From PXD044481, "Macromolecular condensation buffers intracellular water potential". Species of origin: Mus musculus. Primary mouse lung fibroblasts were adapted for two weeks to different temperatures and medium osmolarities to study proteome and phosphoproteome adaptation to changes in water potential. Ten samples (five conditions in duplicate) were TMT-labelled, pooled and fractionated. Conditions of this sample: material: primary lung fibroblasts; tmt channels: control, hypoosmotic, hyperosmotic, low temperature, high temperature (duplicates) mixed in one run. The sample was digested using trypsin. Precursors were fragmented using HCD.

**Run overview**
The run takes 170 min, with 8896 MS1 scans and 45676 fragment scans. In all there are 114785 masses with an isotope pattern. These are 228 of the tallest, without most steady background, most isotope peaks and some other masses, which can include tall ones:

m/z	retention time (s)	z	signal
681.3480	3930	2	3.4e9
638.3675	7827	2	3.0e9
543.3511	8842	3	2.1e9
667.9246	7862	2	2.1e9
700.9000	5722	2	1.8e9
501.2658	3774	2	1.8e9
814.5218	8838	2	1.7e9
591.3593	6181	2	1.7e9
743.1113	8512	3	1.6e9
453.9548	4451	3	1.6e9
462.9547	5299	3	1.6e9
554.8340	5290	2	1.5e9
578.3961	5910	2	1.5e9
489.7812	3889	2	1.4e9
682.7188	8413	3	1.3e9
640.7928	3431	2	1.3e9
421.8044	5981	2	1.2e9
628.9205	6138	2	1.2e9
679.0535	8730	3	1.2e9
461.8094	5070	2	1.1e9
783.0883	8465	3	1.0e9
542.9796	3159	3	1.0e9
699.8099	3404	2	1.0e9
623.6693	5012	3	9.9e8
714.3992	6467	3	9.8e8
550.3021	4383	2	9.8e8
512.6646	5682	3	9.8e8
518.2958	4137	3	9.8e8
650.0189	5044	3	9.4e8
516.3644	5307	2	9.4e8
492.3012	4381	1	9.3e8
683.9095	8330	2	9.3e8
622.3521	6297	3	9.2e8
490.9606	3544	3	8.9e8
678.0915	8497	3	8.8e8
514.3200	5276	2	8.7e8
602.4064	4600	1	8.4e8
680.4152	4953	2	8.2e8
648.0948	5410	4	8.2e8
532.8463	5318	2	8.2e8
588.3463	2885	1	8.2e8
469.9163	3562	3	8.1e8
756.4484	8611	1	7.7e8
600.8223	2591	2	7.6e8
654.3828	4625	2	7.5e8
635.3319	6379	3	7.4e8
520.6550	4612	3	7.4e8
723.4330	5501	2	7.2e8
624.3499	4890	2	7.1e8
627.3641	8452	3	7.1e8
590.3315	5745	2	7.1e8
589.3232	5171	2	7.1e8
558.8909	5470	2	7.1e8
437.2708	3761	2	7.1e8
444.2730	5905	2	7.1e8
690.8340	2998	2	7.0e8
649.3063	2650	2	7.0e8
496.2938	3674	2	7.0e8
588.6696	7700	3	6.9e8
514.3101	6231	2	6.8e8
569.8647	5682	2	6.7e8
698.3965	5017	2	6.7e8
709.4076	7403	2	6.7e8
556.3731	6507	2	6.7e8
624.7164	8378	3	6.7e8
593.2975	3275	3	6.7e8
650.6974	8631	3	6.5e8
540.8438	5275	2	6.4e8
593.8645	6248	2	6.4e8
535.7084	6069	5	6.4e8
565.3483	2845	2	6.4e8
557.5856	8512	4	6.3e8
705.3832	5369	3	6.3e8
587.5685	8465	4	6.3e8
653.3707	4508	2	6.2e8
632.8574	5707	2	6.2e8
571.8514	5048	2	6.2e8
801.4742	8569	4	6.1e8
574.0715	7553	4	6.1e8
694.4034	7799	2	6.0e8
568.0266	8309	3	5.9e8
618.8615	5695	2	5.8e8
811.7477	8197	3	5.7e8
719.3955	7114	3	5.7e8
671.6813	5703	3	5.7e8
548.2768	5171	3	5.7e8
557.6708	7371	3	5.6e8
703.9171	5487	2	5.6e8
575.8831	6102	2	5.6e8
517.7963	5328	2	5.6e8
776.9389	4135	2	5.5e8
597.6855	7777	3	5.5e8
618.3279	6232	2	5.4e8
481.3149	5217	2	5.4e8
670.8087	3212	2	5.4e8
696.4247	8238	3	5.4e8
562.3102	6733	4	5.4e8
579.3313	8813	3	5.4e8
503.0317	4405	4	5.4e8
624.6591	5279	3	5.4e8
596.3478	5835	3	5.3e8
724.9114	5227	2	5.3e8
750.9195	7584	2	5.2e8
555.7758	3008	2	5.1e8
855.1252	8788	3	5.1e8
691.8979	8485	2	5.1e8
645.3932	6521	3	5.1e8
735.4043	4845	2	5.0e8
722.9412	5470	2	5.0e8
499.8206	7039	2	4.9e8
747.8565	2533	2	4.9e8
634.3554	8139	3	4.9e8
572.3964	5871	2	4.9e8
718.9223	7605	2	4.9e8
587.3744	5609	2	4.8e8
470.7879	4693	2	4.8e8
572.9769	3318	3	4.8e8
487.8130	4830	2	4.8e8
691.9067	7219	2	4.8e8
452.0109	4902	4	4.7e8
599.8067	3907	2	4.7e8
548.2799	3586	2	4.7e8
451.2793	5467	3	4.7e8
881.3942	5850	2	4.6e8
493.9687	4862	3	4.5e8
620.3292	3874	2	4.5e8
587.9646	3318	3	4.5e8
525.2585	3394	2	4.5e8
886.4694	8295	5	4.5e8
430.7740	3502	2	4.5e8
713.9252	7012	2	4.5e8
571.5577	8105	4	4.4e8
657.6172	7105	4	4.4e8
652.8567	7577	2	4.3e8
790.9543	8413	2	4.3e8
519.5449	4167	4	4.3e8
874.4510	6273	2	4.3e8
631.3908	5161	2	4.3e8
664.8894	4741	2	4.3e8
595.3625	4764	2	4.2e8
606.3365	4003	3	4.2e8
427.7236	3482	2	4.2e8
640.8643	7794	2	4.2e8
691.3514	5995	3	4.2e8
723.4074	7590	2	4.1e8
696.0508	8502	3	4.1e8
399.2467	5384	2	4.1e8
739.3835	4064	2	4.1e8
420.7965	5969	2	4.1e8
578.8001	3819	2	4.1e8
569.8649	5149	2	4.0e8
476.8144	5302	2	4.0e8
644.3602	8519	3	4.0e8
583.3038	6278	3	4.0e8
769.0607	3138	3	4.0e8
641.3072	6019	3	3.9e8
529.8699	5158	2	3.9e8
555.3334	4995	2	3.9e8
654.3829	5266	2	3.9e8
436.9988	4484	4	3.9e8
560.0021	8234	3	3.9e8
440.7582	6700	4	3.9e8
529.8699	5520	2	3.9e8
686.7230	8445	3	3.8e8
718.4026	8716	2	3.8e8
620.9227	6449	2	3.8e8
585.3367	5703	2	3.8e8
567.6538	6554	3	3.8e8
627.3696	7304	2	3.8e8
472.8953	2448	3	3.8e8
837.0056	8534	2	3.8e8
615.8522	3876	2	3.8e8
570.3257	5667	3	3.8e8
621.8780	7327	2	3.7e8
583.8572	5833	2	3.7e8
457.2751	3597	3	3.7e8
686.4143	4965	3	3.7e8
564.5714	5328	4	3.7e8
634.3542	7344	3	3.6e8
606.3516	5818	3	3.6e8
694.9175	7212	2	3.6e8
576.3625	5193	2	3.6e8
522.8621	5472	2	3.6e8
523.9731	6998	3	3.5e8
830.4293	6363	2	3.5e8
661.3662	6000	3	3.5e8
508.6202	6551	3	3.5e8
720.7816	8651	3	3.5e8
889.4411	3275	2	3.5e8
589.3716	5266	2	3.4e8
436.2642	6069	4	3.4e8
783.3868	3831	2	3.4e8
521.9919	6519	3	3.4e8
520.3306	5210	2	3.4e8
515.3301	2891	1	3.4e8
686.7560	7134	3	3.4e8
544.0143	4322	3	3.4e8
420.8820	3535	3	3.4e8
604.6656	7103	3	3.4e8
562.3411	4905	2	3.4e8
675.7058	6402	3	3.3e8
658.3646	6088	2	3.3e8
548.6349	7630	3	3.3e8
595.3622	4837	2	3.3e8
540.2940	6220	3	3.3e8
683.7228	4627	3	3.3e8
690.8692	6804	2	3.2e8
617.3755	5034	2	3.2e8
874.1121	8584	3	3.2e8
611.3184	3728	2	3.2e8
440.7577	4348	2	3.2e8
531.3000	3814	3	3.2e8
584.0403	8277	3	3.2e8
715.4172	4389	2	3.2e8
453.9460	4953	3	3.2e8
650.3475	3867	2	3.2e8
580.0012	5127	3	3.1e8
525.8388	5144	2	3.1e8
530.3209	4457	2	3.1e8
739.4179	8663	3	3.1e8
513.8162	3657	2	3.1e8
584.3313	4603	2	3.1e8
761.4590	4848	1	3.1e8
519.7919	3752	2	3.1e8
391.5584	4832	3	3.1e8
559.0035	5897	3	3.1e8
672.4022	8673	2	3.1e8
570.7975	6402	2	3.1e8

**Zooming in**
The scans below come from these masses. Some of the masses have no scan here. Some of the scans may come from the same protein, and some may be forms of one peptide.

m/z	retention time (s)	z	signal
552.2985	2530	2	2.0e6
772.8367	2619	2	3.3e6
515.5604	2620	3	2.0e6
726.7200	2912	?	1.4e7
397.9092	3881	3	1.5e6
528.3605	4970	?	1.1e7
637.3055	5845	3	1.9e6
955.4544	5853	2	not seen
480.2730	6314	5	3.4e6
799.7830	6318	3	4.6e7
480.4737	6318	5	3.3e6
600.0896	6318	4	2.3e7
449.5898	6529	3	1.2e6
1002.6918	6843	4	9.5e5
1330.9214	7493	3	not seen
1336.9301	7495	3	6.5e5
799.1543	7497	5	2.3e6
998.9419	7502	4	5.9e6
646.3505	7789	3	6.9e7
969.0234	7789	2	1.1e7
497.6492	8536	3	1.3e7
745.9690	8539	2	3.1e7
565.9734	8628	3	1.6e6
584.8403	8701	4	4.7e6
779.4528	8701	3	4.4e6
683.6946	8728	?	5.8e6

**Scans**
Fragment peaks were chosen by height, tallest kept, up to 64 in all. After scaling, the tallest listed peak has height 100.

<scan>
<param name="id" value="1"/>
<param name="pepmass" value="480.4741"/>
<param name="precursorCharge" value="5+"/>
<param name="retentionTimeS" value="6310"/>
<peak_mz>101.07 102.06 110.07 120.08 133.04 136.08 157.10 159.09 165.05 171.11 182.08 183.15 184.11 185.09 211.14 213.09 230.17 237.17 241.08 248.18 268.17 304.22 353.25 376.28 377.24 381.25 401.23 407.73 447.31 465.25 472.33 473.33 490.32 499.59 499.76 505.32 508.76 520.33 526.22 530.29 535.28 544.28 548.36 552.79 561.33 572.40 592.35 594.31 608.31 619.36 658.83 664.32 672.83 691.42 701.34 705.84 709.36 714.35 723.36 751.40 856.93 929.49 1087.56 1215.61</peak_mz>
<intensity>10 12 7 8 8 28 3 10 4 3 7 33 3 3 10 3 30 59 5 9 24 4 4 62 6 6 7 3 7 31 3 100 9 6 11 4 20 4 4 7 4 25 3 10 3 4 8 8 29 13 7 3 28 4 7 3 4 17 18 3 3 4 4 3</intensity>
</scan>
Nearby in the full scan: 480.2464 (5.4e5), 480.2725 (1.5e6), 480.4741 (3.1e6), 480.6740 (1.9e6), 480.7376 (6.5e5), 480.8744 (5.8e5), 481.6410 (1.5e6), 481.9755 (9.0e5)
Top hit: (+229.16)-RLEGEDSAQETPIGLVPK(+229.16) via the M+1 peak - near certain, 99%
From: Phosphoenolpyruvate carboxykinase [GTP], mitochondrial (Pck2, Q8BH04)
What each peak is: immonium Q (101.07), immonium E (102.06), internal-IG (171.11), internal-PI-CO (183.15), internal-PI (211.14), intact tag (230.17), y2++ (237.17), internal-PIG (268.17), y1 (376.28), internal-PIGL (381.25), b5++ (407.73), b6++ (465.25), y2 (473.33), b7-H2O++ (499.76), b7++ (508.76), b8-H2O++ (535.28), b8++ (544.28), y3 (572.40), b9++ (608.31), b10-NH3++ (664.32), b10++ (672.83), y11++ (691.42), b11-H2O++ (714.35), b11++ (723.36), b14++ (856.93), b6 (929.49), b8 (1087.56), b9 (1215.61)

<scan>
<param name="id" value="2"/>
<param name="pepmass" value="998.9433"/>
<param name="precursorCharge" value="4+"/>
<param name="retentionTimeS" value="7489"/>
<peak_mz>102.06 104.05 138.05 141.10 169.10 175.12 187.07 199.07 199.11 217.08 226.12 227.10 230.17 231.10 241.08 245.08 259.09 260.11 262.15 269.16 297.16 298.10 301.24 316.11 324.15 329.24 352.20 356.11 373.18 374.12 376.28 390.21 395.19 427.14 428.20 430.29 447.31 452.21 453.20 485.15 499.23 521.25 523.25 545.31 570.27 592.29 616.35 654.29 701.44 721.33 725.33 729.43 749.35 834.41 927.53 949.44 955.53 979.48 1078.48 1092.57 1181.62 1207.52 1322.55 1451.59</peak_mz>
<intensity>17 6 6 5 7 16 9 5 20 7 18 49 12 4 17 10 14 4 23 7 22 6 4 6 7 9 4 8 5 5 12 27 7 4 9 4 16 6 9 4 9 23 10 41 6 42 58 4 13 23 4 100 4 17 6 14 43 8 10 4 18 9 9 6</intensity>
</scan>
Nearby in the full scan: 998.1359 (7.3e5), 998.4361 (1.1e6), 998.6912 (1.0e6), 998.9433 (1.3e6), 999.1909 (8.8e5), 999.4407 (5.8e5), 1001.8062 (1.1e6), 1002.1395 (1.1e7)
Top hit: (+229.16)-VTDALPEPEPAGAMAASEEGEEEEDEEDLEAMQSR via the M+2 peak - near certain, 99%
From: Charged multivesicular body protein 3 (Chmp3, Q9CQ10)
What each peak is: immonium E (102.06), immonium M (104.05), internal-PA-CO (141.10), internal-PA (169.10), y1 (175.12), internal-DA (187.07), internal-TD-H2O (199.07), internal-PE-CO (199.11), internal-TD (217.08), internal-PAG (226.12), internal-PE (227.10), intact tag (230.17), internal-EE-CO (231.10), internal-EE-H2O (241.08), internal-ED (245.08), internal-EE (259.09), internal-MQ (260.11), y2 (262.15), internal-PAGA (297.16), internal-EEG-H2O (298.10), a1 (301.24), internal-EEG (316.11), internal-PEP (324.15), b1 (329.24), internal-EED-H2O (356.11), y3-NH3 (373.18), internal-EED (374.12), y3 (390.21), internal-PEPA (395.19), internal-PAGAM (428.20), b2 (430.29), internal-PEPAG (452.21), internal-PEPE (453.20), internal-PAGAMA (499.23), y4 (521.25), internal-PEPAGA (523.25), b3 (545.31), y5 (592.29), b4 (616.35), a5 (701.44), y6 (721.33), b5 (729.43), y7 (834.41), a7 (927.53), y8 (949.44), b7 (955.53), y9 (1078.48), b9 (1181.62), y10 (1207.52), y11 (1322.55), y12 (1451.59)

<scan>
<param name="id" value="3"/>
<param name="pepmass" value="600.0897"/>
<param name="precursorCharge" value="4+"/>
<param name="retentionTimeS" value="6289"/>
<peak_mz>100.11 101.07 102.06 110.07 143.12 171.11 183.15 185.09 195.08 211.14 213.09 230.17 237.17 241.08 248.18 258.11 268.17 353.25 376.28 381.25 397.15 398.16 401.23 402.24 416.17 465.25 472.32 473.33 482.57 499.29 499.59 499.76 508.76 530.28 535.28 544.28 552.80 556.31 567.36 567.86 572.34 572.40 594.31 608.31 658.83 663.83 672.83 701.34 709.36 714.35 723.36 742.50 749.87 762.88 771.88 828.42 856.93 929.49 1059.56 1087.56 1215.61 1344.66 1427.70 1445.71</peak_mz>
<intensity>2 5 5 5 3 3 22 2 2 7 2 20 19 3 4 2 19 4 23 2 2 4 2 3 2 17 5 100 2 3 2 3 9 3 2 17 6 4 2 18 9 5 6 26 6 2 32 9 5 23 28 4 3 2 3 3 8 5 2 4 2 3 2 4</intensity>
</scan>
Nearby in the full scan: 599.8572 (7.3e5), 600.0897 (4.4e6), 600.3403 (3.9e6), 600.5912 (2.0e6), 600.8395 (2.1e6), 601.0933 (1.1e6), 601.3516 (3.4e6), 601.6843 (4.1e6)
Top hit: (+229.16)-RLEGEDSAQETPIGLVPK(+229.16) - near certain, 99%
From: Phosphoenolpyruvate carboxykinase [GTP], mitochondrial (Pck2, Q8BH04)
What each peak is: immonium Q (101.07), immonium E (102.06), internal-IG-CO (143.12), internal-IG (171.11), internal-PI-CO (183.15), internal-PI (211.14), intact tag (230.17), y2++ (237.17), internal-QE (258.11), internal-PIG (268.17), y1 (376.28), internal-PIGL (381.25), b6++ (465.25), y2 (473.33), b7-H2O++ (499.76), b7++ (508.76), b8-H2O++ (535.28), b8++ (544.28), y3 (572.40), b9++ (608.31), b10-H2O++ (663.83), b10++ (672.83), b11-H2O++ (714.35), b11++ (723.36), y5 (742.50), b12-H2O++ (762.88), b12++ (771.88), b13++ (828.42), b14++ (856.93), b6 (929.49), a8 (1059.56), b8 (1087.56), b9 (1215.61), b10 (1344.66), b11-H2O (1427.70), b11 (1445.71)

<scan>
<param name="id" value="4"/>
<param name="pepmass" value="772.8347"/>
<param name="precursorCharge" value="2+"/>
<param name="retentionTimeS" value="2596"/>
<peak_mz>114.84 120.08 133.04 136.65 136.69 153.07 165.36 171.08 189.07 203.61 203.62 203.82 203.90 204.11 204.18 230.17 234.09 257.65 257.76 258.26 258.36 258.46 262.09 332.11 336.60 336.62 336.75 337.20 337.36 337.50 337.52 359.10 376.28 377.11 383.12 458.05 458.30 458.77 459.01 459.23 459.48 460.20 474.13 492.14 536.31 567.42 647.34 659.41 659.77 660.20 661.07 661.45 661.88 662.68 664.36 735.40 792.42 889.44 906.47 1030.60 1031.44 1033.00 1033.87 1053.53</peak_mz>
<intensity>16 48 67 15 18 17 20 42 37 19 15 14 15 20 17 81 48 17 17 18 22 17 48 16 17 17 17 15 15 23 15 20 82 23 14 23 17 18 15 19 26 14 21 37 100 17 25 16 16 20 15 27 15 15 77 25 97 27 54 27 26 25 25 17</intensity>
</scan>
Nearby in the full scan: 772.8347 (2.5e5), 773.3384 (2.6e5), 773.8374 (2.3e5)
Top hit: C(+57.02)TDDFNGAQC(+57.02)K(+229.16) - near certain, 99%
From: 26S proteasome regulatory subunit 6A (Psmc3, O88685)
What each peak is: immonium F (120.08), a1 (133.04), intact tag (230.17), a2 (234.09), b2 (262.09), internal-TDD (332.11), b3-H2O (359.10), y1 (376.28), b3 (377.11), b4-H2O (474.13), b4 (492.14), y2 (536.31), y3-NH3 (647.34), y3 (664.36), y4 (735.40), y5 (792.42), y6-NH3 (889.44), y6 (906.47), y7 (1053.53)

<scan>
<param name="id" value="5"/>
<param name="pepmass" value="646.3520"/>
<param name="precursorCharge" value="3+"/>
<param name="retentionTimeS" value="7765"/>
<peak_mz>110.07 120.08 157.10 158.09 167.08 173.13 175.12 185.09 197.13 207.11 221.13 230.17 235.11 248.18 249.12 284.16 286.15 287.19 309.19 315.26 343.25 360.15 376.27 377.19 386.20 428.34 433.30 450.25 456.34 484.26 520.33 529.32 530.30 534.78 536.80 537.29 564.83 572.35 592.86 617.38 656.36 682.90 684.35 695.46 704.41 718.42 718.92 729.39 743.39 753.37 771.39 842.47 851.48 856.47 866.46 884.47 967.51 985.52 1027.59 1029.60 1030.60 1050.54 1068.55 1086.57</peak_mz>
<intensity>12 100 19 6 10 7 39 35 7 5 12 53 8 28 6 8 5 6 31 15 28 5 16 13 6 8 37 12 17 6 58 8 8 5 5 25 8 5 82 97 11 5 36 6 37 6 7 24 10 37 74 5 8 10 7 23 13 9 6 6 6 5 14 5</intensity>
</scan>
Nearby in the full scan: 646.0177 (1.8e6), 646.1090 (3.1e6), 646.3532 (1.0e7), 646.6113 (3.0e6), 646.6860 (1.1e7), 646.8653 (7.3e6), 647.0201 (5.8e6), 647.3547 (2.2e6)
Top hit: (+229.16)-GYSFSLTTFSPSGK(+229.16) - near certain, 99%
From: Proteasome subunit alpha type-2 (Psma2, P49722)
What each peak is: immonium F (120.08), internal-SP-CO (157.10), internal-SP-H2O (167.08), internal-SP (185.09), internal-SF-CO (207.11), internal-TF-CO (221.13), intact tag (230.17), internal-SF (235.11), internal-TF (249.12), b1 (287.19), y4++ (309.19), y1 (376.27), y2 (433.30), b2 (450.25), y3 (520.33), b3 (537.29), y4 (617.38), a4 (656.36), b4 (684.35), y5 (704.41), a5 (743.39), b5-H2O (753.37), b5 (771.39), y6 (851.48), a6 (856.47), b6-H2O (866.46), b6 (884.47), b7-H2O (967.51), b7 (985.52), b8-H2O (1068.55), b8 (1086.57)

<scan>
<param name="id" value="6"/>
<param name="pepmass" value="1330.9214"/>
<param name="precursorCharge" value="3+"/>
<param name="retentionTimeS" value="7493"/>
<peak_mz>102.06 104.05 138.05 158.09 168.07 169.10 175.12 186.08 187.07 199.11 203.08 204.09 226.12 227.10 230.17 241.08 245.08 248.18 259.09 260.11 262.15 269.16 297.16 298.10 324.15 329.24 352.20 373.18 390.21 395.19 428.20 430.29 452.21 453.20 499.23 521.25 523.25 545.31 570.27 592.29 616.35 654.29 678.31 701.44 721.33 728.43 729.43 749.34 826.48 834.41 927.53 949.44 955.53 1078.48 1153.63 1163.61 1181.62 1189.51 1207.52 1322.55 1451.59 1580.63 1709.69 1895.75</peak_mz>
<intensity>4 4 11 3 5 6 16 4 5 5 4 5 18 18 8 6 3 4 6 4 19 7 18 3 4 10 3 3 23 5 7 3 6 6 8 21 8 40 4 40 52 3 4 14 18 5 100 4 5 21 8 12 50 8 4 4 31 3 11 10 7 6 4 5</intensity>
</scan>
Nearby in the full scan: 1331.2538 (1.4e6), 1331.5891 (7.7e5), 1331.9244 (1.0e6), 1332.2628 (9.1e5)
Top hit: (+229.16)-VTDALPEPEPAGAMAASEEGEEEEDEEDLEAMQSR - near certain, 99%
From: Charged multivesicular body protein 3 (Chmp3, Q9CQ10)
What each peak is: immonium E (102.06), immonium M (104.05), y1-NH3 (158.09), internal-PA (169.10), y1 (175.12), internal-DA (187.07), internal-PE-CO (199.11), internal-AM (203.08), internal-PAG (226.12), internal-PE (227.10), intact tag (230.17), internal-EE-H2O (241.08), internal-ED (245.08), internal-EE (259.09), internal-MQ (260.11), y2 (262.15), internal-PAGA (297.16), internal-PEP (324.15), b1 (329.24), y3-NH3 (373.18), y3 (390.21), internal-PEPA (395.19), internal-PAGAM (428.20), b2 (430.29), internal-PEPAG (452.21), internal-PEPE (453.20), internal-PAGAMA (499.23), y4 (521.25), internal-PEPAGA (523.25), b3 (545.31), y5 (592.29), b4 (616.35), a5 (701.44), y6 (721.33), b5 (729.43), b6 (826.48), y7 (834.41), a7 (927.53), y8 (949.44), b7 (955.53), y9 (1078.48), a9 (1153.63), b9-H2O (1163.61), b9 (1181.62), y10-H2O (1189.51), y10 (1207.52), y11 (1322.55), y12 (1451.59), y13 (1580.63), y14 (1709.69), y16 (1895.75)

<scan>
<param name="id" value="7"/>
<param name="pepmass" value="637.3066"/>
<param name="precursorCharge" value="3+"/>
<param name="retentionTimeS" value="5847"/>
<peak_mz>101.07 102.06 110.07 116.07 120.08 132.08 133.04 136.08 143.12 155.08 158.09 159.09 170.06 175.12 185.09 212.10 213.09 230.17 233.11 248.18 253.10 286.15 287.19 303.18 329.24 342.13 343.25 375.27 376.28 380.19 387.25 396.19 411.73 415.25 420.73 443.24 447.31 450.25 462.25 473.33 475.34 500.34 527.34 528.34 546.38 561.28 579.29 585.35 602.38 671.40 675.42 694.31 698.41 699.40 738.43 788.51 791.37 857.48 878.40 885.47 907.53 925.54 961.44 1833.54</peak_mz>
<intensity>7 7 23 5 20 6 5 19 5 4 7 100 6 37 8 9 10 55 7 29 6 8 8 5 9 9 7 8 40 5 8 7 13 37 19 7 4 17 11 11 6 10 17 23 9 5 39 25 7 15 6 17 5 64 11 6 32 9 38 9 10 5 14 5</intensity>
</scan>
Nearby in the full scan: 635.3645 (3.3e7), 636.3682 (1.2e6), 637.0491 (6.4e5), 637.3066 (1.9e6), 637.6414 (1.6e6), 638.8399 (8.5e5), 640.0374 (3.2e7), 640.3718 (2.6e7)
Top hit: (+229.16)-GQLGNWM(+15.99)SPDEFQR - near certain, 99%
From: Phosphoenolpyruvate carboxykinase [GTP], mitochondrial (Pck2, Q8BH04)
What each peak is: immonium Q (101.07), immonium E (102.06), immonium F (120.08), y1-NH3 (158.09), immonium W (159.09), y1 (175.12), internal-SP (185.09), internal-PD (213.09), intact tag (230.17), y2-NH3 (286.15), b1 (287.19), y2 (303.18), internal-PDE (342.13), a2 (387.25), y6++ (396.19), b2 (415.25), y3 (450.25), a3 (500.34), b3 (528.34), y4-H2O (561.28), y4 (579.29), b4 (585.35), a5 (671.40), y5 (694.31), b5 (699.40), y6 (791.37), a6 (857.48), y7 (878.40), b6 (885.47), y8-CH4SO (961.44)

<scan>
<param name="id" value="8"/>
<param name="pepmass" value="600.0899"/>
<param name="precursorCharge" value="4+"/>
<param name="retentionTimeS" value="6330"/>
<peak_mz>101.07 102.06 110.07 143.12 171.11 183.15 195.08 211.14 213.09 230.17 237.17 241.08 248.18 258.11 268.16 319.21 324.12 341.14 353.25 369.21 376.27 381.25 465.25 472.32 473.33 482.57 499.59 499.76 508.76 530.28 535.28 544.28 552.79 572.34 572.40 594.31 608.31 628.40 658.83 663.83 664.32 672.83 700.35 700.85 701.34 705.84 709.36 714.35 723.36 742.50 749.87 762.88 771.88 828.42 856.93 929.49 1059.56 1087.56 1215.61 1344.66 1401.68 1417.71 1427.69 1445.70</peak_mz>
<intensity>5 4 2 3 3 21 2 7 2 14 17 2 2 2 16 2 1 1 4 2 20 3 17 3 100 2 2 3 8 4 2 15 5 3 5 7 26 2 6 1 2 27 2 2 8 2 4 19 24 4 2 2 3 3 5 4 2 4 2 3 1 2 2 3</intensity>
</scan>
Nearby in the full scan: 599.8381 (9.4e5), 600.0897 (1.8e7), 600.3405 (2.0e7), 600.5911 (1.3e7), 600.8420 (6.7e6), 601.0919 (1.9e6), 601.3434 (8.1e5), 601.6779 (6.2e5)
Same precursor as scan 3. Shared peaks include scan 3's b12++, b13++, b14++, y1, y2, y2++, y3 and y5.
Top hit: (+229.16)-RLEGEDSAQETPIGLVPK(+229.16) - near certain, 99%
From: Phosphoenolpyruvate carboxykinase [GTP], mitochondrial (Pck2, Q8BH04)
What each peak is: immonium Q (101.07), immonium E (102.06), internal-IG-CO (143.12), internal-IG (171.11), internal-PI-CO (183.15), internal-PI (211.14), intact tag (230.17), y2++ (237.17), internal-QE (258.11), internal-PIG (268.16), internal-TPIG (369.21), y1 (376.27), internal-PIGL (381.25), b6++ (465.25), y2 (473.33), b7-H2O++ (499.76), b7++ (508.76), b8-H2O++ (535.28), b8++ (544.28), y3 (572.40), b9++ (608.31), b3 (628.40), b10-H2O++ (663.83), b10-NH3++ (664.32), b10++ (672.83), b11-H2O++ (714.35), b11++ (723.36), y5 (742.50), b12-H2O++ (762.88), b12++ (771.88), b13++ (828.42), b14++ (856.93), b6 (929.49), a8 (1059.56), b8 (1087.56), b9 (1215.61), b10 (1344.66), a11 (1417.71), b11-H2O (1427.69), b11 (1445.70)

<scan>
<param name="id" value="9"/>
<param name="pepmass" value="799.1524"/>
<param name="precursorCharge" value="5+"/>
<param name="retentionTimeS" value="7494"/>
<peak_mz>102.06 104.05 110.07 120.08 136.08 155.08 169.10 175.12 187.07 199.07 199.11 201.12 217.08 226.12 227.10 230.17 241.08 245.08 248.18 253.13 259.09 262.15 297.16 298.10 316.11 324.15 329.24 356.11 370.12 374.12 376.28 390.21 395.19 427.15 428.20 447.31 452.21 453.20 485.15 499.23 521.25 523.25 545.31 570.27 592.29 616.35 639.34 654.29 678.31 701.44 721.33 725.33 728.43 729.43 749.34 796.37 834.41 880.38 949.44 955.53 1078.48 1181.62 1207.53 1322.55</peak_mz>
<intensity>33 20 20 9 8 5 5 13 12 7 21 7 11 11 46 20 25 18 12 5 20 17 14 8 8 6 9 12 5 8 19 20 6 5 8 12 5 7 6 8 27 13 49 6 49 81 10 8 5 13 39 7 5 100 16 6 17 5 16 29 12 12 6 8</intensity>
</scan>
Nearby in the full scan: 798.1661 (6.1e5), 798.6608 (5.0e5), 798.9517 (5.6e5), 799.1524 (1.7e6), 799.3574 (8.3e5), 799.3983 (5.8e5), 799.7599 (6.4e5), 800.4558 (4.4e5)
Top hit: (+229.16)-VTDALPEPEPAGAMAASEEGEEEEDEEDLEAMQSR via the M+1 peak - near certain, 99%
From: Charged multivesicular body protein 3 (Chmp3, Q9CQ10)
What each peak is: immonium E (102.06), immonium M (104.05), internal-PA (169.10), y1 (175.12), internal-DA (187.07), internal-TD-H2O (199.07), internal-PE-CO (199.11), internal-TD (217.08), internal-PAG (226.12), internal-PE (227.10), intact tag (230.17), internal-EE-H2O (241.08), internal-ED (245.08), internal-EE (259.09), y2 (262.15), internal-PAGA (297.16), internal-EEG-H2O (298.10), internal-EEG (316.11), internal-PEP (324.15), b1 (329.24), internal-EED-H2O (356.11), internal-EED (374.12), y3 (390.21), internal-PEPA (395.19), internal-PAGAM (428.20), internal-PEPAG (452.21), internal-PEPE (453.20), internal-PAGAMA (499.23), y4 (521.25), internal-PEPAGA (523.25), b3 (545.31), y5 (592.29), b4 (616.35), a5 (701.44), y6 (721.33), b5 (729.43), y7 (834.41), y8 (949.44), b7 (955.53), y9 (1078.48), b9 (1181.62), y10 (1207.53), y11 (1322.55)

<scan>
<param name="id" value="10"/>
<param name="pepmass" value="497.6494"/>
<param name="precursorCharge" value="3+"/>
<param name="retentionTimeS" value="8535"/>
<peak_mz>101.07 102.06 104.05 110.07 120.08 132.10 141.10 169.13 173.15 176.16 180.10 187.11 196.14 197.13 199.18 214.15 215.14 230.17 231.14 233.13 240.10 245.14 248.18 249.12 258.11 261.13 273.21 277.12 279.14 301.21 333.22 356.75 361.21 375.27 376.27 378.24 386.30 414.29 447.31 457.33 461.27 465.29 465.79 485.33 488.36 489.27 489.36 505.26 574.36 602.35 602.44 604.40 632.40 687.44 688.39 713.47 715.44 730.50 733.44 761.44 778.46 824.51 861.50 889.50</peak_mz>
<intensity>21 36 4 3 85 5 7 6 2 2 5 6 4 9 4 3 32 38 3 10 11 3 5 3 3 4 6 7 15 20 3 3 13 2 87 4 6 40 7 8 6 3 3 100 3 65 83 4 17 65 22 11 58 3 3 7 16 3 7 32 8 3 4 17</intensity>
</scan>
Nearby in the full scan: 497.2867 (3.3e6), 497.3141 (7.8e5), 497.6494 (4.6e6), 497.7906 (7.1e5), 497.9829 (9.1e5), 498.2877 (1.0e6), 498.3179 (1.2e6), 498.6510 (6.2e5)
Top hit: (+229.16)-ALAFEQLLK(+229.16) - very likely, 85% or (+229.16)-ALAFEQIIK(+229.16) - long shot, 10%
I/L variants: identical fragment masses.
From: Thyroid hormone receptor interactor 11 (Trip11, B2RY51)
What each peak is for the leading candidate: immonium Q (101.07), immonium E (102.06), immonium F (120.08), intact tag (230.17), internal-EQ-H2O (240.10), internal-FE-CO (249.12), internal-EQ (258.11), a1 (273.21), internal-FE (277.12), b1 (301.21), y1 (376.27), a2 (386.30), b2 (414.29), a3 (457.33), b3 (485.33), y2 (489.36), y3 (602.44), a4 (604.40), b4 (632.40), y4-NH3 (713.47), y4 (730.50), a5 (733.44), b5 (761.44), a6 (861.50), b6 (889.50)

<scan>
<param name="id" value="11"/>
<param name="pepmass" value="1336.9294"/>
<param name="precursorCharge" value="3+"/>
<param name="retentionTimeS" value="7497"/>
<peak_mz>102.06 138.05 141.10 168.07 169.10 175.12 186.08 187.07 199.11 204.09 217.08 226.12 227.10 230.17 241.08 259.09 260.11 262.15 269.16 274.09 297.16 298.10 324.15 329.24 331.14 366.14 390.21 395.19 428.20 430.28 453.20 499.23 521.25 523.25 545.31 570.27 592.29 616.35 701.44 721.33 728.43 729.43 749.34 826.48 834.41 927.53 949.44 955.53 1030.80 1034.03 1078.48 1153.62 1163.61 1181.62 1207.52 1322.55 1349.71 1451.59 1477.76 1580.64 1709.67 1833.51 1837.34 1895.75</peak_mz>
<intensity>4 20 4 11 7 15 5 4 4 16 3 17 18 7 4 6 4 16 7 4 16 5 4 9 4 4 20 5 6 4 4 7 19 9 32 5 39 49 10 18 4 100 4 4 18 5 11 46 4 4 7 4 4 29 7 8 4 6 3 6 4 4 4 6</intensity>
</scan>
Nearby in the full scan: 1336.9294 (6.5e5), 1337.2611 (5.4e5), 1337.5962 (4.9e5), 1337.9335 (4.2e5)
Top hit: (+229.16)-VTDALPEPEPAGAM(+15.99)AASEEGEEEEDEEDLEAMQSR via the M+2 peak - very likely, 90%
From: Charged multivesicular body protein 3 (Chmp3, Q9CQ10)
What each peak is: immonium E (102.06), internal-PA-CO (141.10), internal-PA (169.10), y1 (175.12), internal-DA (187.07), internal-PE-CO (199.11), internal-TD (217.08), internal-PAG (226.12), internal-PE (227.10), intact tag (230.17), internal-EE-H2O (241.08), internal-EE (259.09), internal-MQ (260.11), y2 (262.15), internal-PAGA (297.16), internal-PEP (324.15), b1 (329.24), internal-AMQ (331.14), y3 (390.21), internal-PEPA (395.19), b2 (430.28), internal-PEPE (453.20), y4 (521.25), internal-PEPAGA (523.25), b3 (545.31), y5 (592.29), b4 (616.35), a5 (701.44), y6 (721.33), b5 (729.43), b6 (826.48), y7 (834.41), a7 (927.53), y8 (949.44), b7 (955.53), y9 (1078.48), a9 (1153.62), b9-H2O (1163.61), b9 (1181.62), y10 (1207.52), y11 (1322.55), b11 (1349.71), y12 (1451.59), b13 (1477.76), y13 (1580.64), y14 (1709.67), y16 (1895.75)

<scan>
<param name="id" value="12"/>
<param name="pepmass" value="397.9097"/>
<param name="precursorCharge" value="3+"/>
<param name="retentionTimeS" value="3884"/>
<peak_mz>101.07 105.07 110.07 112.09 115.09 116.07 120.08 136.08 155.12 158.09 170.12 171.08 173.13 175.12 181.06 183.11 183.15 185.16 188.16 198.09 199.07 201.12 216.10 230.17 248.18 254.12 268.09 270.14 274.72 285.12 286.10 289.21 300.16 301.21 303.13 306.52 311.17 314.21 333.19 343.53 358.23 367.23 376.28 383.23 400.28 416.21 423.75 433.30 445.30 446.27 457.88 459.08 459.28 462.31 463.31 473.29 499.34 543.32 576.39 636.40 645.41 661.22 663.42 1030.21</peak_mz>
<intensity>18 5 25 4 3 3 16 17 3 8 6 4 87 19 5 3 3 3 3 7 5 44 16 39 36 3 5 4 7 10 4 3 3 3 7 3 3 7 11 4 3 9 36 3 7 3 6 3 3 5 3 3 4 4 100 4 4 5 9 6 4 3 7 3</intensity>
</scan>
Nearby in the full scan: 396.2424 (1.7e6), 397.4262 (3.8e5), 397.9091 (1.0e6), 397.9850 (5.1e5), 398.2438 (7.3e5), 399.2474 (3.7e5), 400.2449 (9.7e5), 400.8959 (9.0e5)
Top hit: unassigned

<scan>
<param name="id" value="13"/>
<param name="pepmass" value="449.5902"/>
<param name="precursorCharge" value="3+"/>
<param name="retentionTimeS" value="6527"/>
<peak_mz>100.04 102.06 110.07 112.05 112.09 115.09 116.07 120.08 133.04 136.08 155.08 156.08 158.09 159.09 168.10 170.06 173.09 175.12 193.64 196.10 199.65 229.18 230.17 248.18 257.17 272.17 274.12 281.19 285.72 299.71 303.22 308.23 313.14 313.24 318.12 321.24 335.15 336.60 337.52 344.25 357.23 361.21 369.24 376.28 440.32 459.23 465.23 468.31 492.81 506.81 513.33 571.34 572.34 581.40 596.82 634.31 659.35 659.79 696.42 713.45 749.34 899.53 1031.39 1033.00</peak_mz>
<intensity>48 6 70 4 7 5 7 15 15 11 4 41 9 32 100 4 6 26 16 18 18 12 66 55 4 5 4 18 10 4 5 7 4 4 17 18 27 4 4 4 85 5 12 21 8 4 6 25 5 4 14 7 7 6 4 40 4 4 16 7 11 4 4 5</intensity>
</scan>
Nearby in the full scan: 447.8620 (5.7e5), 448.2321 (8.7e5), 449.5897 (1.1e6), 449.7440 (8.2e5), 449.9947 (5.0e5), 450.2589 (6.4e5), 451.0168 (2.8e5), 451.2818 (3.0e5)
Top hit: (+229.16)-RVLDWIC(+57.02)R - near certain, 99%
From: Phosphoenolpyruvate carboxykinase [GTP], mitochondrial (Pck2, Q8BH04)
What each peak is: immonium R-NH3 (112.09), immonium C(cam) (133.04), y1-NH3 (158.09), immonium W (159.09), y1 (175.12), b1++ (193.64), intact tag (230.17), b3++ (299.71), y2-NH3 (318.12), y2 (335.15), b4++ (357.23), b2-NH3 (468.31), b6++ (506.81), b3-NH3 (581.40), y4 (634.31), b4-NH3 (696.42), b4 (713.45), y5 (749.34), b5 (899.53)

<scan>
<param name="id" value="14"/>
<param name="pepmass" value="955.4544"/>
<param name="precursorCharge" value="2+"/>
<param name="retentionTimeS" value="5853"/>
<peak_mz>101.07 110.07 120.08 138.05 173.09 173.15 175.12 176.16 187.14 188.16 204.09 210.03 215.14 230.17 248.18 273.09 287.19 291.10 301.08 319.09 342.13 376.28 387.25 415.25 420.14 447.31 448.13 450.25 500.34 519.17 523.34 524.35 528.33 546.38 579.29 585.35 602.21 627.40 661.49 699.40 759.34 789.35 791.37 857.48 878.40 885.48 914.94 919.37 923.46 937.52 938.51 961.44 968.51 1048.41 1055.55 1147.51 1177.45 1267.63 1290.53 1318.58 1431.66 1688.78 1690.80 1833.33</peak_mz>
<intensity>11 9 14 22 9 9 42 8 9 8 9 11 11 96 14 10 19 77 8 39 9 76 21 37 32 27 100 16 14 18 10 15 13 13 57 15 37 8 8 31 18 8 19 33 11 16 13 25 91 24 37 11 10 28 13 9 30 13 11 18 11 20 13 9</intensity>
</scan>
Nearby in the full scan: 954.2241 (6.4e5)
The same neutral mass as scan 7, in a different charge state and at about the same time. The peaks in common include that scan's b4, b5, b6, y1, y3, y4, y6 and y7.
Top hit: (+229.16)-GQLGNWM(+15.99)SPDEFQR - near certain, 99%
From: Phosphoenolpyruvate carboxykinase [GTP], mitochondrial (Pck2, Q8BH04)
What each peak is: immonium Q (101.07), immonium F (120.08), y1 (175.12), intact tag (230.17), b1 (287.19), internal-PDE (342.13), a2 (387.25), b2 (415.25), y3 (450.25), a3 (500.34), b3 (528.33), y4 (579.29), b4 (585.35), b5 (699.40), y6 (791.37), a6 (857.48), y7 (878.40), b6 (885.48), parent-CH4SO++ (923.46), y8-CH4SO (961.44), b7-CH4SO (968.51), b8-CH4SO (1055.55), y9-CH4SO (1147.51), b10-CH4SO (1267.63), y11-CH4SO (1318.58), y12-CH4SO (1431.66)

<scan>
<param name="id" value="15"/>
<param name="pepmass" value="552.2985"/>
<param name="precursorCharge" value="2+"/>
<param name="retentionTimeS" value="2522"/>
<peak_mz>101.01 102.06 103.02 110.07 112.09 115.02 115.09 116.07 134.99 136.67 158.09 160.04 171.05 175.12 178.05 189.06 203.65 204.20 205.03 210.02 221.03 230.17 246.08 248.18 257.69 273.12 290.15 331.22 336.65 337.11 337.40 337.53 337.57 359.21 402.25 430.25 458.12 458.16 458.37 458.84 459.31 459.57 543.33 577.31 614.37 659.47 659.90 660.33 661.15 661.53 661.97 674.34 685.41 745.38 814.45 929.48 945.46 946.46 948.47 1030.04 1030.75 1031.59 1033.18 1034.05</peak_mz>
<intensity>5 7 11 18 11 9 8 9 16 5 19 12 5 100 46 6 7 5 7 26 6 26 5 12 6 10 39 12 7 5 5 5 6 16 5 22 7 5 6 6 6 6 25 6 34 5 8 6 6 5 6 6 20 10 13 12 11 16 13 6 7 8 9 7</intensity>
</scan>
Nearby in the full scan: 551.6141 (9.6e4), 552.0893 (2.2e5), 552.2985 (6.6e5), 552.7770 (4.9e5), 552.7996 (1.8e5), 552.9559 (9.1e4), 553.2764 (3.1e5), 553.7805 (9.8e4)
Top hit: (+229.16)-EALAAEDR - near certain, 99%
From: Thyroid hormone receptor interactor 11 (Trip11, B2RY51)
What each peak is: immonium E (102.06), immonium R-NH3 (112.09), y1-NH3 (158.09), y1 (175.12), intact tag (230.17), y2-NH3 (273.12), y2 (290.15), a1 (331.22), b1 (359.21), a2 (402.25), b2 (430.25), b3 (543.33), b4 (614.37), y6 (674.34), b5 (685.41), y7 (745.38), b6 (814.45), b7 (929.48)

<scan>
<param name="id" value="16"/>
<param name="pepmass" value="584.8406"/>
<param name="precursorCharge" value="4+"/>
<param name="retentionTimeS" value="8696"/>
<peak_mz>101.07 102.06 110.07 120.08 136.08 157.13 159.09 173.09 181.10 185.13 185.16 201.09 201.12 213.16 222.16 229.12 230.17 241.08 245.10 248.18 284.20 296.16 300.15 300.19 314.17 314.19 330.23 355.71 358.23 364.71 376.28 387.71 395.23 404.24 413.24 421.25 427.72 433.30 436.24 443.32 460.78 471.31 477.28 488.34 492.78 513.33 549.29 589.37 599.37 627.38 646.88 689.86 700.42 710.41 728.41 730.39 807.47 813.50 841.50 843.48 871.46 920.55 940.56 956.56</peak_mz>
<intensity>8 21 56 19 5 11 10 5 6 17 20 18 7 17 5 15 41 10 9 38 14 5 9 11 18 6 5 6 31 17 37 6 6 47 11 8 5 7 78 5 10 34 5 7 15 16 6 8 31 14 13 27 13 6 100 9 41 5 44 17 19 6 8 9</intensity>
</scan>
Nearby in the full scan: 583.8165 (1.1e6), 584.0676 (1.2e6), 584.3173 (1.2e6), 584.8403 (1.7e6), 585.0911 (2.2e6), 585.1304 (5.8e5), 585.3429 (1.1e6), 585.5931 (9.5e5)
Top hit: (+229.16)-QIQELVEAIVLPM(+15.99)NHK(+229.16) - near certain, 99%
From: 26S proteasome regulatory subunit 6A (Psmc3, O88685)
What each peak is: immonium Q (101.07), immonium E (102.06), immonium H (110.07), internal-AI-CO (157.13), internal-EA-CO (173.09), internal-AI (185.13), internal-LV-CO (185.16), internal-EA (201.09), internal-VE-CO (201.12), internal-LV (213.16), internal-VE (229.12), intact tag (230.17), internal-PM(+15.99) (245.10), internal-AIV (284.20), internal-EAI-H2O (296.16), internal-VEA (300.15), internal-EAI (314.17), y3++ (314.19), a1 (330.23), y4-CH4SO++ (355.71), b1 (358.23), y1 (376.28), y4++ (387.71), y5-CH4SO++ (404.24), internal-LVEA (413.24), y5-NH3++ (427.72), y5++ (436.24), a2 (443.32), y6-CH4SO++ (460.78), b2 (471.31), y6++ (492.78), y2 (513.33), b3 (599.37), y3 (627.38), a4 (700.42), y4-CH4SO (710.41), b4 (728.41), y5-CH4SO (807.47), a5 (813.50), b5 (841.50), y5 (871.46), y6-CH4SO (920.55), b6 (940.56)

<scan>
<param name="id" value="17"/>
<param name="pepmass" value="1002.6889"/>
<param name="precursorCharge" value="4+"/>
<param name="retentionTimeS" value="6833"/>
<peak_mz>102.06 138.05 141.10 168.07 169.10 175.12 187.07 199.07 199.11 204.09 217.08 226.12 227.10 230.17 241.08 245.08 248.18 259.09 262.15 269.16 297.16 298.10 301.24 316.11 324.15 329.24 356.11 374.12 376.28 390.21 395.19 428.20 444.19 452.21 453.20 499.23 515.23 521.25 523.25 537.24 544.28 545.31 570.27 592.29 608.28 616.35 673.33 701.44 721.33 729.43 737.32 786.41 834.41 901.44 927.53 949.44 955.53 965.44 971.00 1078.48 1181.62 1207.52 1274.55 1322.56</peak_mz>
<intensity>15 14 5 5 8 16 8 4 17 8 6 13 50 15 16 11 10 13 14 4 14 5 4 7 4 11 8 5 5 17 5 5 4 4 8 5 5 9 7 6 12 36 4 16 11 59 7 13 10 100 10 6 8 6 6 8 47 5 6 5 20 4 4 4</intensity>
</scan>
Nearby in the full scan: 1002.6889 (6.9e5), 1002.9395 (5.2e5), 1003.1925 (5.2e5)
Top hit: (+229.16)-VTDALPEPEPAGAM(+15.99)AASEEGEEEEDEEDLEAMQSR via the M+1 peak - likely, 80% or (+229.16)-VTDALPEPEP(+15.99)AGAMAASEEGEEEEDEEDLEAMQSR via the M+1 peak - long shot, 20%
The peaks do not settle the modification site.
From: Charged multivesicular body protein 3 (Chmp3, Q9CQ10)
What each peak is for the leading candidate: immonium E (102.06), internal-PA-CO (141.10), internal-PA (169.10), y1 (175.12), internal-DA (187.07), internal-TD-H2O (199.07), internal-PE-CO (199.11), internal-TD (217.08), internal-PAG (226.12), internal-PE (227.10), intact tag (230.17), internal-EE-H2O (241.08), internal-ED (245.08), internal-EE (259.09), y2 (262.15), internal-PAGA (297.16), internal-EEG-H2O (298.10), a1 (301.24), internal-EEG (316.11), internal-PEP (324.15), b1 (329.24), internal-EED-H2O (356.11), internal-EED (374.12), y3 (390.21), internal-PEPA (395.19), internal-PAGAM(+15.99) (444.19), internal-PEPAG (452.21), internal-PEPE (453.20), internal-PAGAM(+15.99)A (515.23), y4 (521.25), internal-PEPAGA (523.25), b3 (545.31), y5 (592.29), b4 (616.35), a5 (701.44), y6 (721.33), b5 (729.43), y7 (834.41), a7 (927.53), y8 (949.44), b7 (955.53), y9 (1078.48), b9 (1181.62), y10 (1207.52), y11 (1322.56)

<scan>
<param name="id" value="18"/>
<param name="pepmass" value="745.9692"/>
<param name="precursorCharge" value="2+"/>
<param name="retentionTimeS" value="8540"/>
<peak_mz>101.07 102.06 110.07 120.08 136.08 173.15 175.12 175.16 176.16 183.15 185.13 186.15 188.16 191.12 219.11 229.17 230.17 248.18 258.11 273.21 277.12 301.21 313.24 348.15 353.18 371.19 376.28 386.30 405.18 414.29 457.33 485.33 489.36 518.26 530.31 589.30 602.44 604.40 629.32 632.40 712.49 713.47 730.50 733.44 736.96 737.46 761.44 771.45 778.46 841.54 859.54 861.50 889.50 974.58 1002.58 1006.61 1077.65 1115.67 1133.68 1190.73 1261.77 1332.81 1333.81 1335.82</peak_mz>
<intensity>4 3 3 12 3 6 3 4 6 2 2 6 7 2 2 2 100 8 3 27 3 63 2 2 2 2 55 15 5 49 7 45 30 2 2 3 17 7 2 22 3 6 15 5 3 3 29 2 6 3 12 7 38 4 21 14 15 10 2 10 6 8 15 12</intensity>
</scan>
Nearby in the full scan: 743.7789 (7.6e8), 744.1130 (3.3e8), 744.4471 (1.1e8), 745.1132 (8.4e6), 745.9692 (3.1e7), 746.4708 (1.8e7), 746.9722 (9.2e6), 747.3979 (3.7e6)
Same neutral mass as scan 10, in a different charge state and at about the same time. Recurring here: scan 10's b3, b4, b5, b6, y1, y2, y3 and y4.
Top hit: (+229.16)-ALAFEQLLK(+229.16) - very likely, 85% or (+229.16)-ALAFEQIIK(+229.16) - long shot, 10%
I/L variants: identical fragment masses.
From: Thyroid hormone receptor interactor 11 (Trip11, B2RY51)
What each peak is for the leading candidate: immonium Q (101.07), immonium E (102.06), immonium F (120.08), internal-LA (185.13), internal-AF-CO (191.12), internal-AF (219.11), intact tag (230.17), internal-EQ (258.11), a1 (273.21), internal-FE (277.12), b1 (301.21), internal-AFE (348.15), internal-EQL-H2O (353.18), internal-EQL (371.19), y1 (376.28), a2 (386.30), internal-FEQ (405.18), b2 (414.29), a3 (457.33), b3 (485.33), y2 (489.36), internal-FEQL (518.26), y3 (602.44), a4 (604.40), b4 (632.40), y4-H2O (712.49), y4-NH3 (713.47), y4 (730.50), a5 (733.44), parent-H2O++ (736.96), parent-NH3++ (737.46), b5 (761.44), y5-H2O (841.54), y5 (859.54), a6 (861.50), b6 (889.50), a7 (974.58), b7 (1002.58), y6 (1006.61), y7 (1077.65), b8 (1115.67), y8 (1190.73)

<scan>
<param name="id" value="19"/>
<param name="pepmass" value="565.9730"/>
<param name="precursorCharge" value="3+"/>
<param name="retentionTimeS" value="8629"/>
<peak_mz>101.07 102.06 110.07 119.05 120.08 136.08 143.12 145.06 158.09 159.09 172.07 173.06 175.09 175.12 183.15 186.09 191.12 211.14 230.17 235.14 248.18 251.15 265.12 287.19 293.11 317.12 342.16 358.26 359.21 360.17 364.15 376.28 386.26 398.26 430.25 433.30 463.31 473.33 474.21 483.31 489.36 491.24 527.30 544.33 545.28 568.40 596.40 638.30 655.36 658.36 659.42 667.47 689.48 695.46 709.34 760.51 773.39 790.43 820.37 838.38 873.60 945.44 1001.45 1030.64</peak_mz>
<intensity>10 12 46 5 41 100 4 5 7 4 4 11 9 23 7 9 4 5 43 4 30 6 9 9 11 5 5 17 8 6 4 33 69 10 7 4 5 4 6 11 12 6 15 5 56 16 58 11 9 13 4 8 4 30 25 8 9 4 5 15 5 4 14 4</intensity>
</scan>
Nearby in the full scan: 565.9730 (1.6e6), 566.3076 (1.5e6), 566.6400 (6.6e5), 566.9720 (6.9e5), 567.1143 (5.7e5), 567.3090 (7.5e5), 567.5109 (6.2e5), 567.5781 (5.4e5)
Top hit: (+229.16)-GVPLVYEAFNW(+15.99)R - likely, 75% or another sequence or form - long shot, 25%
From: Phosphoenolpyruvate carboxykinase [GTP], mitochondrial (Pck2, Q8BH04), if the peptide is right
What each peak is: immonium E (102.06), immonium F (120.08), immonium Y (136.08), y1-NH3 (158.09), immonium W (159.09), y1 (175.12), internal-PL-CO (183.15), internal-PL (211.14), intact tag (230.17), internal-YE-CO (265.12), b1 (287.19), internal-YE (293.11), internal-NW(+15.99) (317.12), a2 (358.26), y2-NH3 (360.17), internal-YEA (364.15), b2 (386.26), y3-NH3 (474.21), b3 (483.31), y3 (491.24), a4 (568.40), b4 (596.40), y4 (638.30), a5 (667.47), b5 (695.46), y5 (709.34), y6-H2O (820.37), y6 (838.38), y7 (1001.45)

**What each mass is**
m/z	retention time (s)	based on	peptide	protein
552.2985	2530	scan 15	(+229.16)-EALAAEDR	Trip11
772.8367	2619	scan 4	C(+57.02)TDDFNGAQC(+57.02)K(+229.16)	Psmc3
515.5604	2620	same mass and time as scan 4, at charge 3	C(+57.02)TDDFNGAQC(+57.02)K(+229.16)	Psmc3
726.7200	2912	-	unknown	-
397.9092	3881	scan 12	unknown	-
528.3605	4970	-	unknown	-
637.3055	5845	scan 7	(+229.16)-GQLGNWM(+15.99)SPDEFQR	Pck2
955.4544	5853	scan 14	(+229.16)-GQLGNWM(+15.99)SPDEFQR	Pck2
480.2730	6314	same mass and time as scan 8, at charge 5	(+229.16)-RLEGEDSAQETPIGLVPK(+229.16)	Pck2
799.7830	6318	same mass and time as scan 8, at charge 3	(+229.16)-RLEGEDSAQETPIGLVPK(+229.16)	Pck2
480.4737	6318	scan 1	(+229.16)-RLEGEDSAQETPIGLVPK(+229.16) via the M+1 peak	Pck2
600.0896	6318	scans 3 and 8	(+229.16)-RLEGEDSAQETPIGLVPK(+229.16)	Pck2
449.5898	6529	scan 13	(+229.16)-RVLDWIC(+57.02)R	Pck2
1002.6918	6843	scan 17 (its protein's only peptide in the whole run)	(+229.16)-VTDALPEPEPAGAM(+15.99)AASEEGEEEEDEEDLEAMQSR via the M+1 peak (site uncertain)	Chmp3 (rests on one peptide)
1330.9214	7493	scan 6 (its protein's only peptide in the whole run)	(+229.16)-VTDALPEPEPAGAMAASEEGEEEEDEEDLEAMQSR	Chmp3 (rests on one peptide)
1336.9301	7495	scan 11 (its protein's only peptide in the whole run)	(+229.16)-VTDALPEPEPAGAM(+15.99)AASEEGEEEEDEEDLEAMQSR via the M+2 peak	Chmp3 (rests on one peptide)
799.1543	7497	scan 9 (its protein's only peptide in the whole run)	(+229.16)-VTDALPEPEPAGAMAASEEGEEEEDEEDLEAMQSR via the M+1 peak	Chmp3 (rests on one peptide)
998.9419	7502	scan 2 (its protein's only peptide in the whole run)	(+229.16)-VTDALPEPEPAGAMAASEEGEEEEDEEDLEAMQSR via the M+2 peak	Chmp3 (rests on one peptide)
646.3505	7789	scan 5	(+229.16)-GYSFSLTTFSPSGK(+229.16)	Psma2
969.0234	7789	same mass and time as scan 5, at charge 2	(+229.16)-GYSFSLTTFSPSGK(+229.16)	Psma2
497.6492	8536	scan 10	(+229.16)-ALAFEQLLK(+229.16)	Trip11
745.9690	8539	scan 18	(+229.16)-ALAFEQLLK(+229.16)	Trip11
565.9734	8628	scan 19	(+229.16)-GVPLVYEAFNW(+15.99)R (uncertain)	Pck2, if the peptide is right
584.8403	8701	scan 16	(+229.16)-QIQELVEAIVLPM(+15.99)NHK(+229.16)	Psmc3
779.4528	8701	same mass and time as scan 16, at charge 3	(+229.16)-QIQELVEAIVLPM(+15.99)NHK(+229.16)	Psmc3
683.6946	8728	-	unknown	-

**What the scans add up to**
- Scans 1, 3, 7, 8, 13 and 14: 3 peptides of Phosphoenolpyruvate carboxykinase [GTP], mitochondrial (Pck2, Q8BH04). These scans cover residues 129-142 and 553-578 of its 640 residues. Scan 19 may belong here too.
- Scans 4 and 16: 2 peptides of 26S proteasome regulatory subunit 6A (Psmc3, O88685). These scans cover residues 197-212 and 390-400 of its 442 residues.
- Scans 10, 15 and 18: 2 peptides of Thyroid hormone receptor interactor 11 (Trip11, B2RY51). These scans cover residues 1504-1512 and 1595-1602 of its 1976 residues.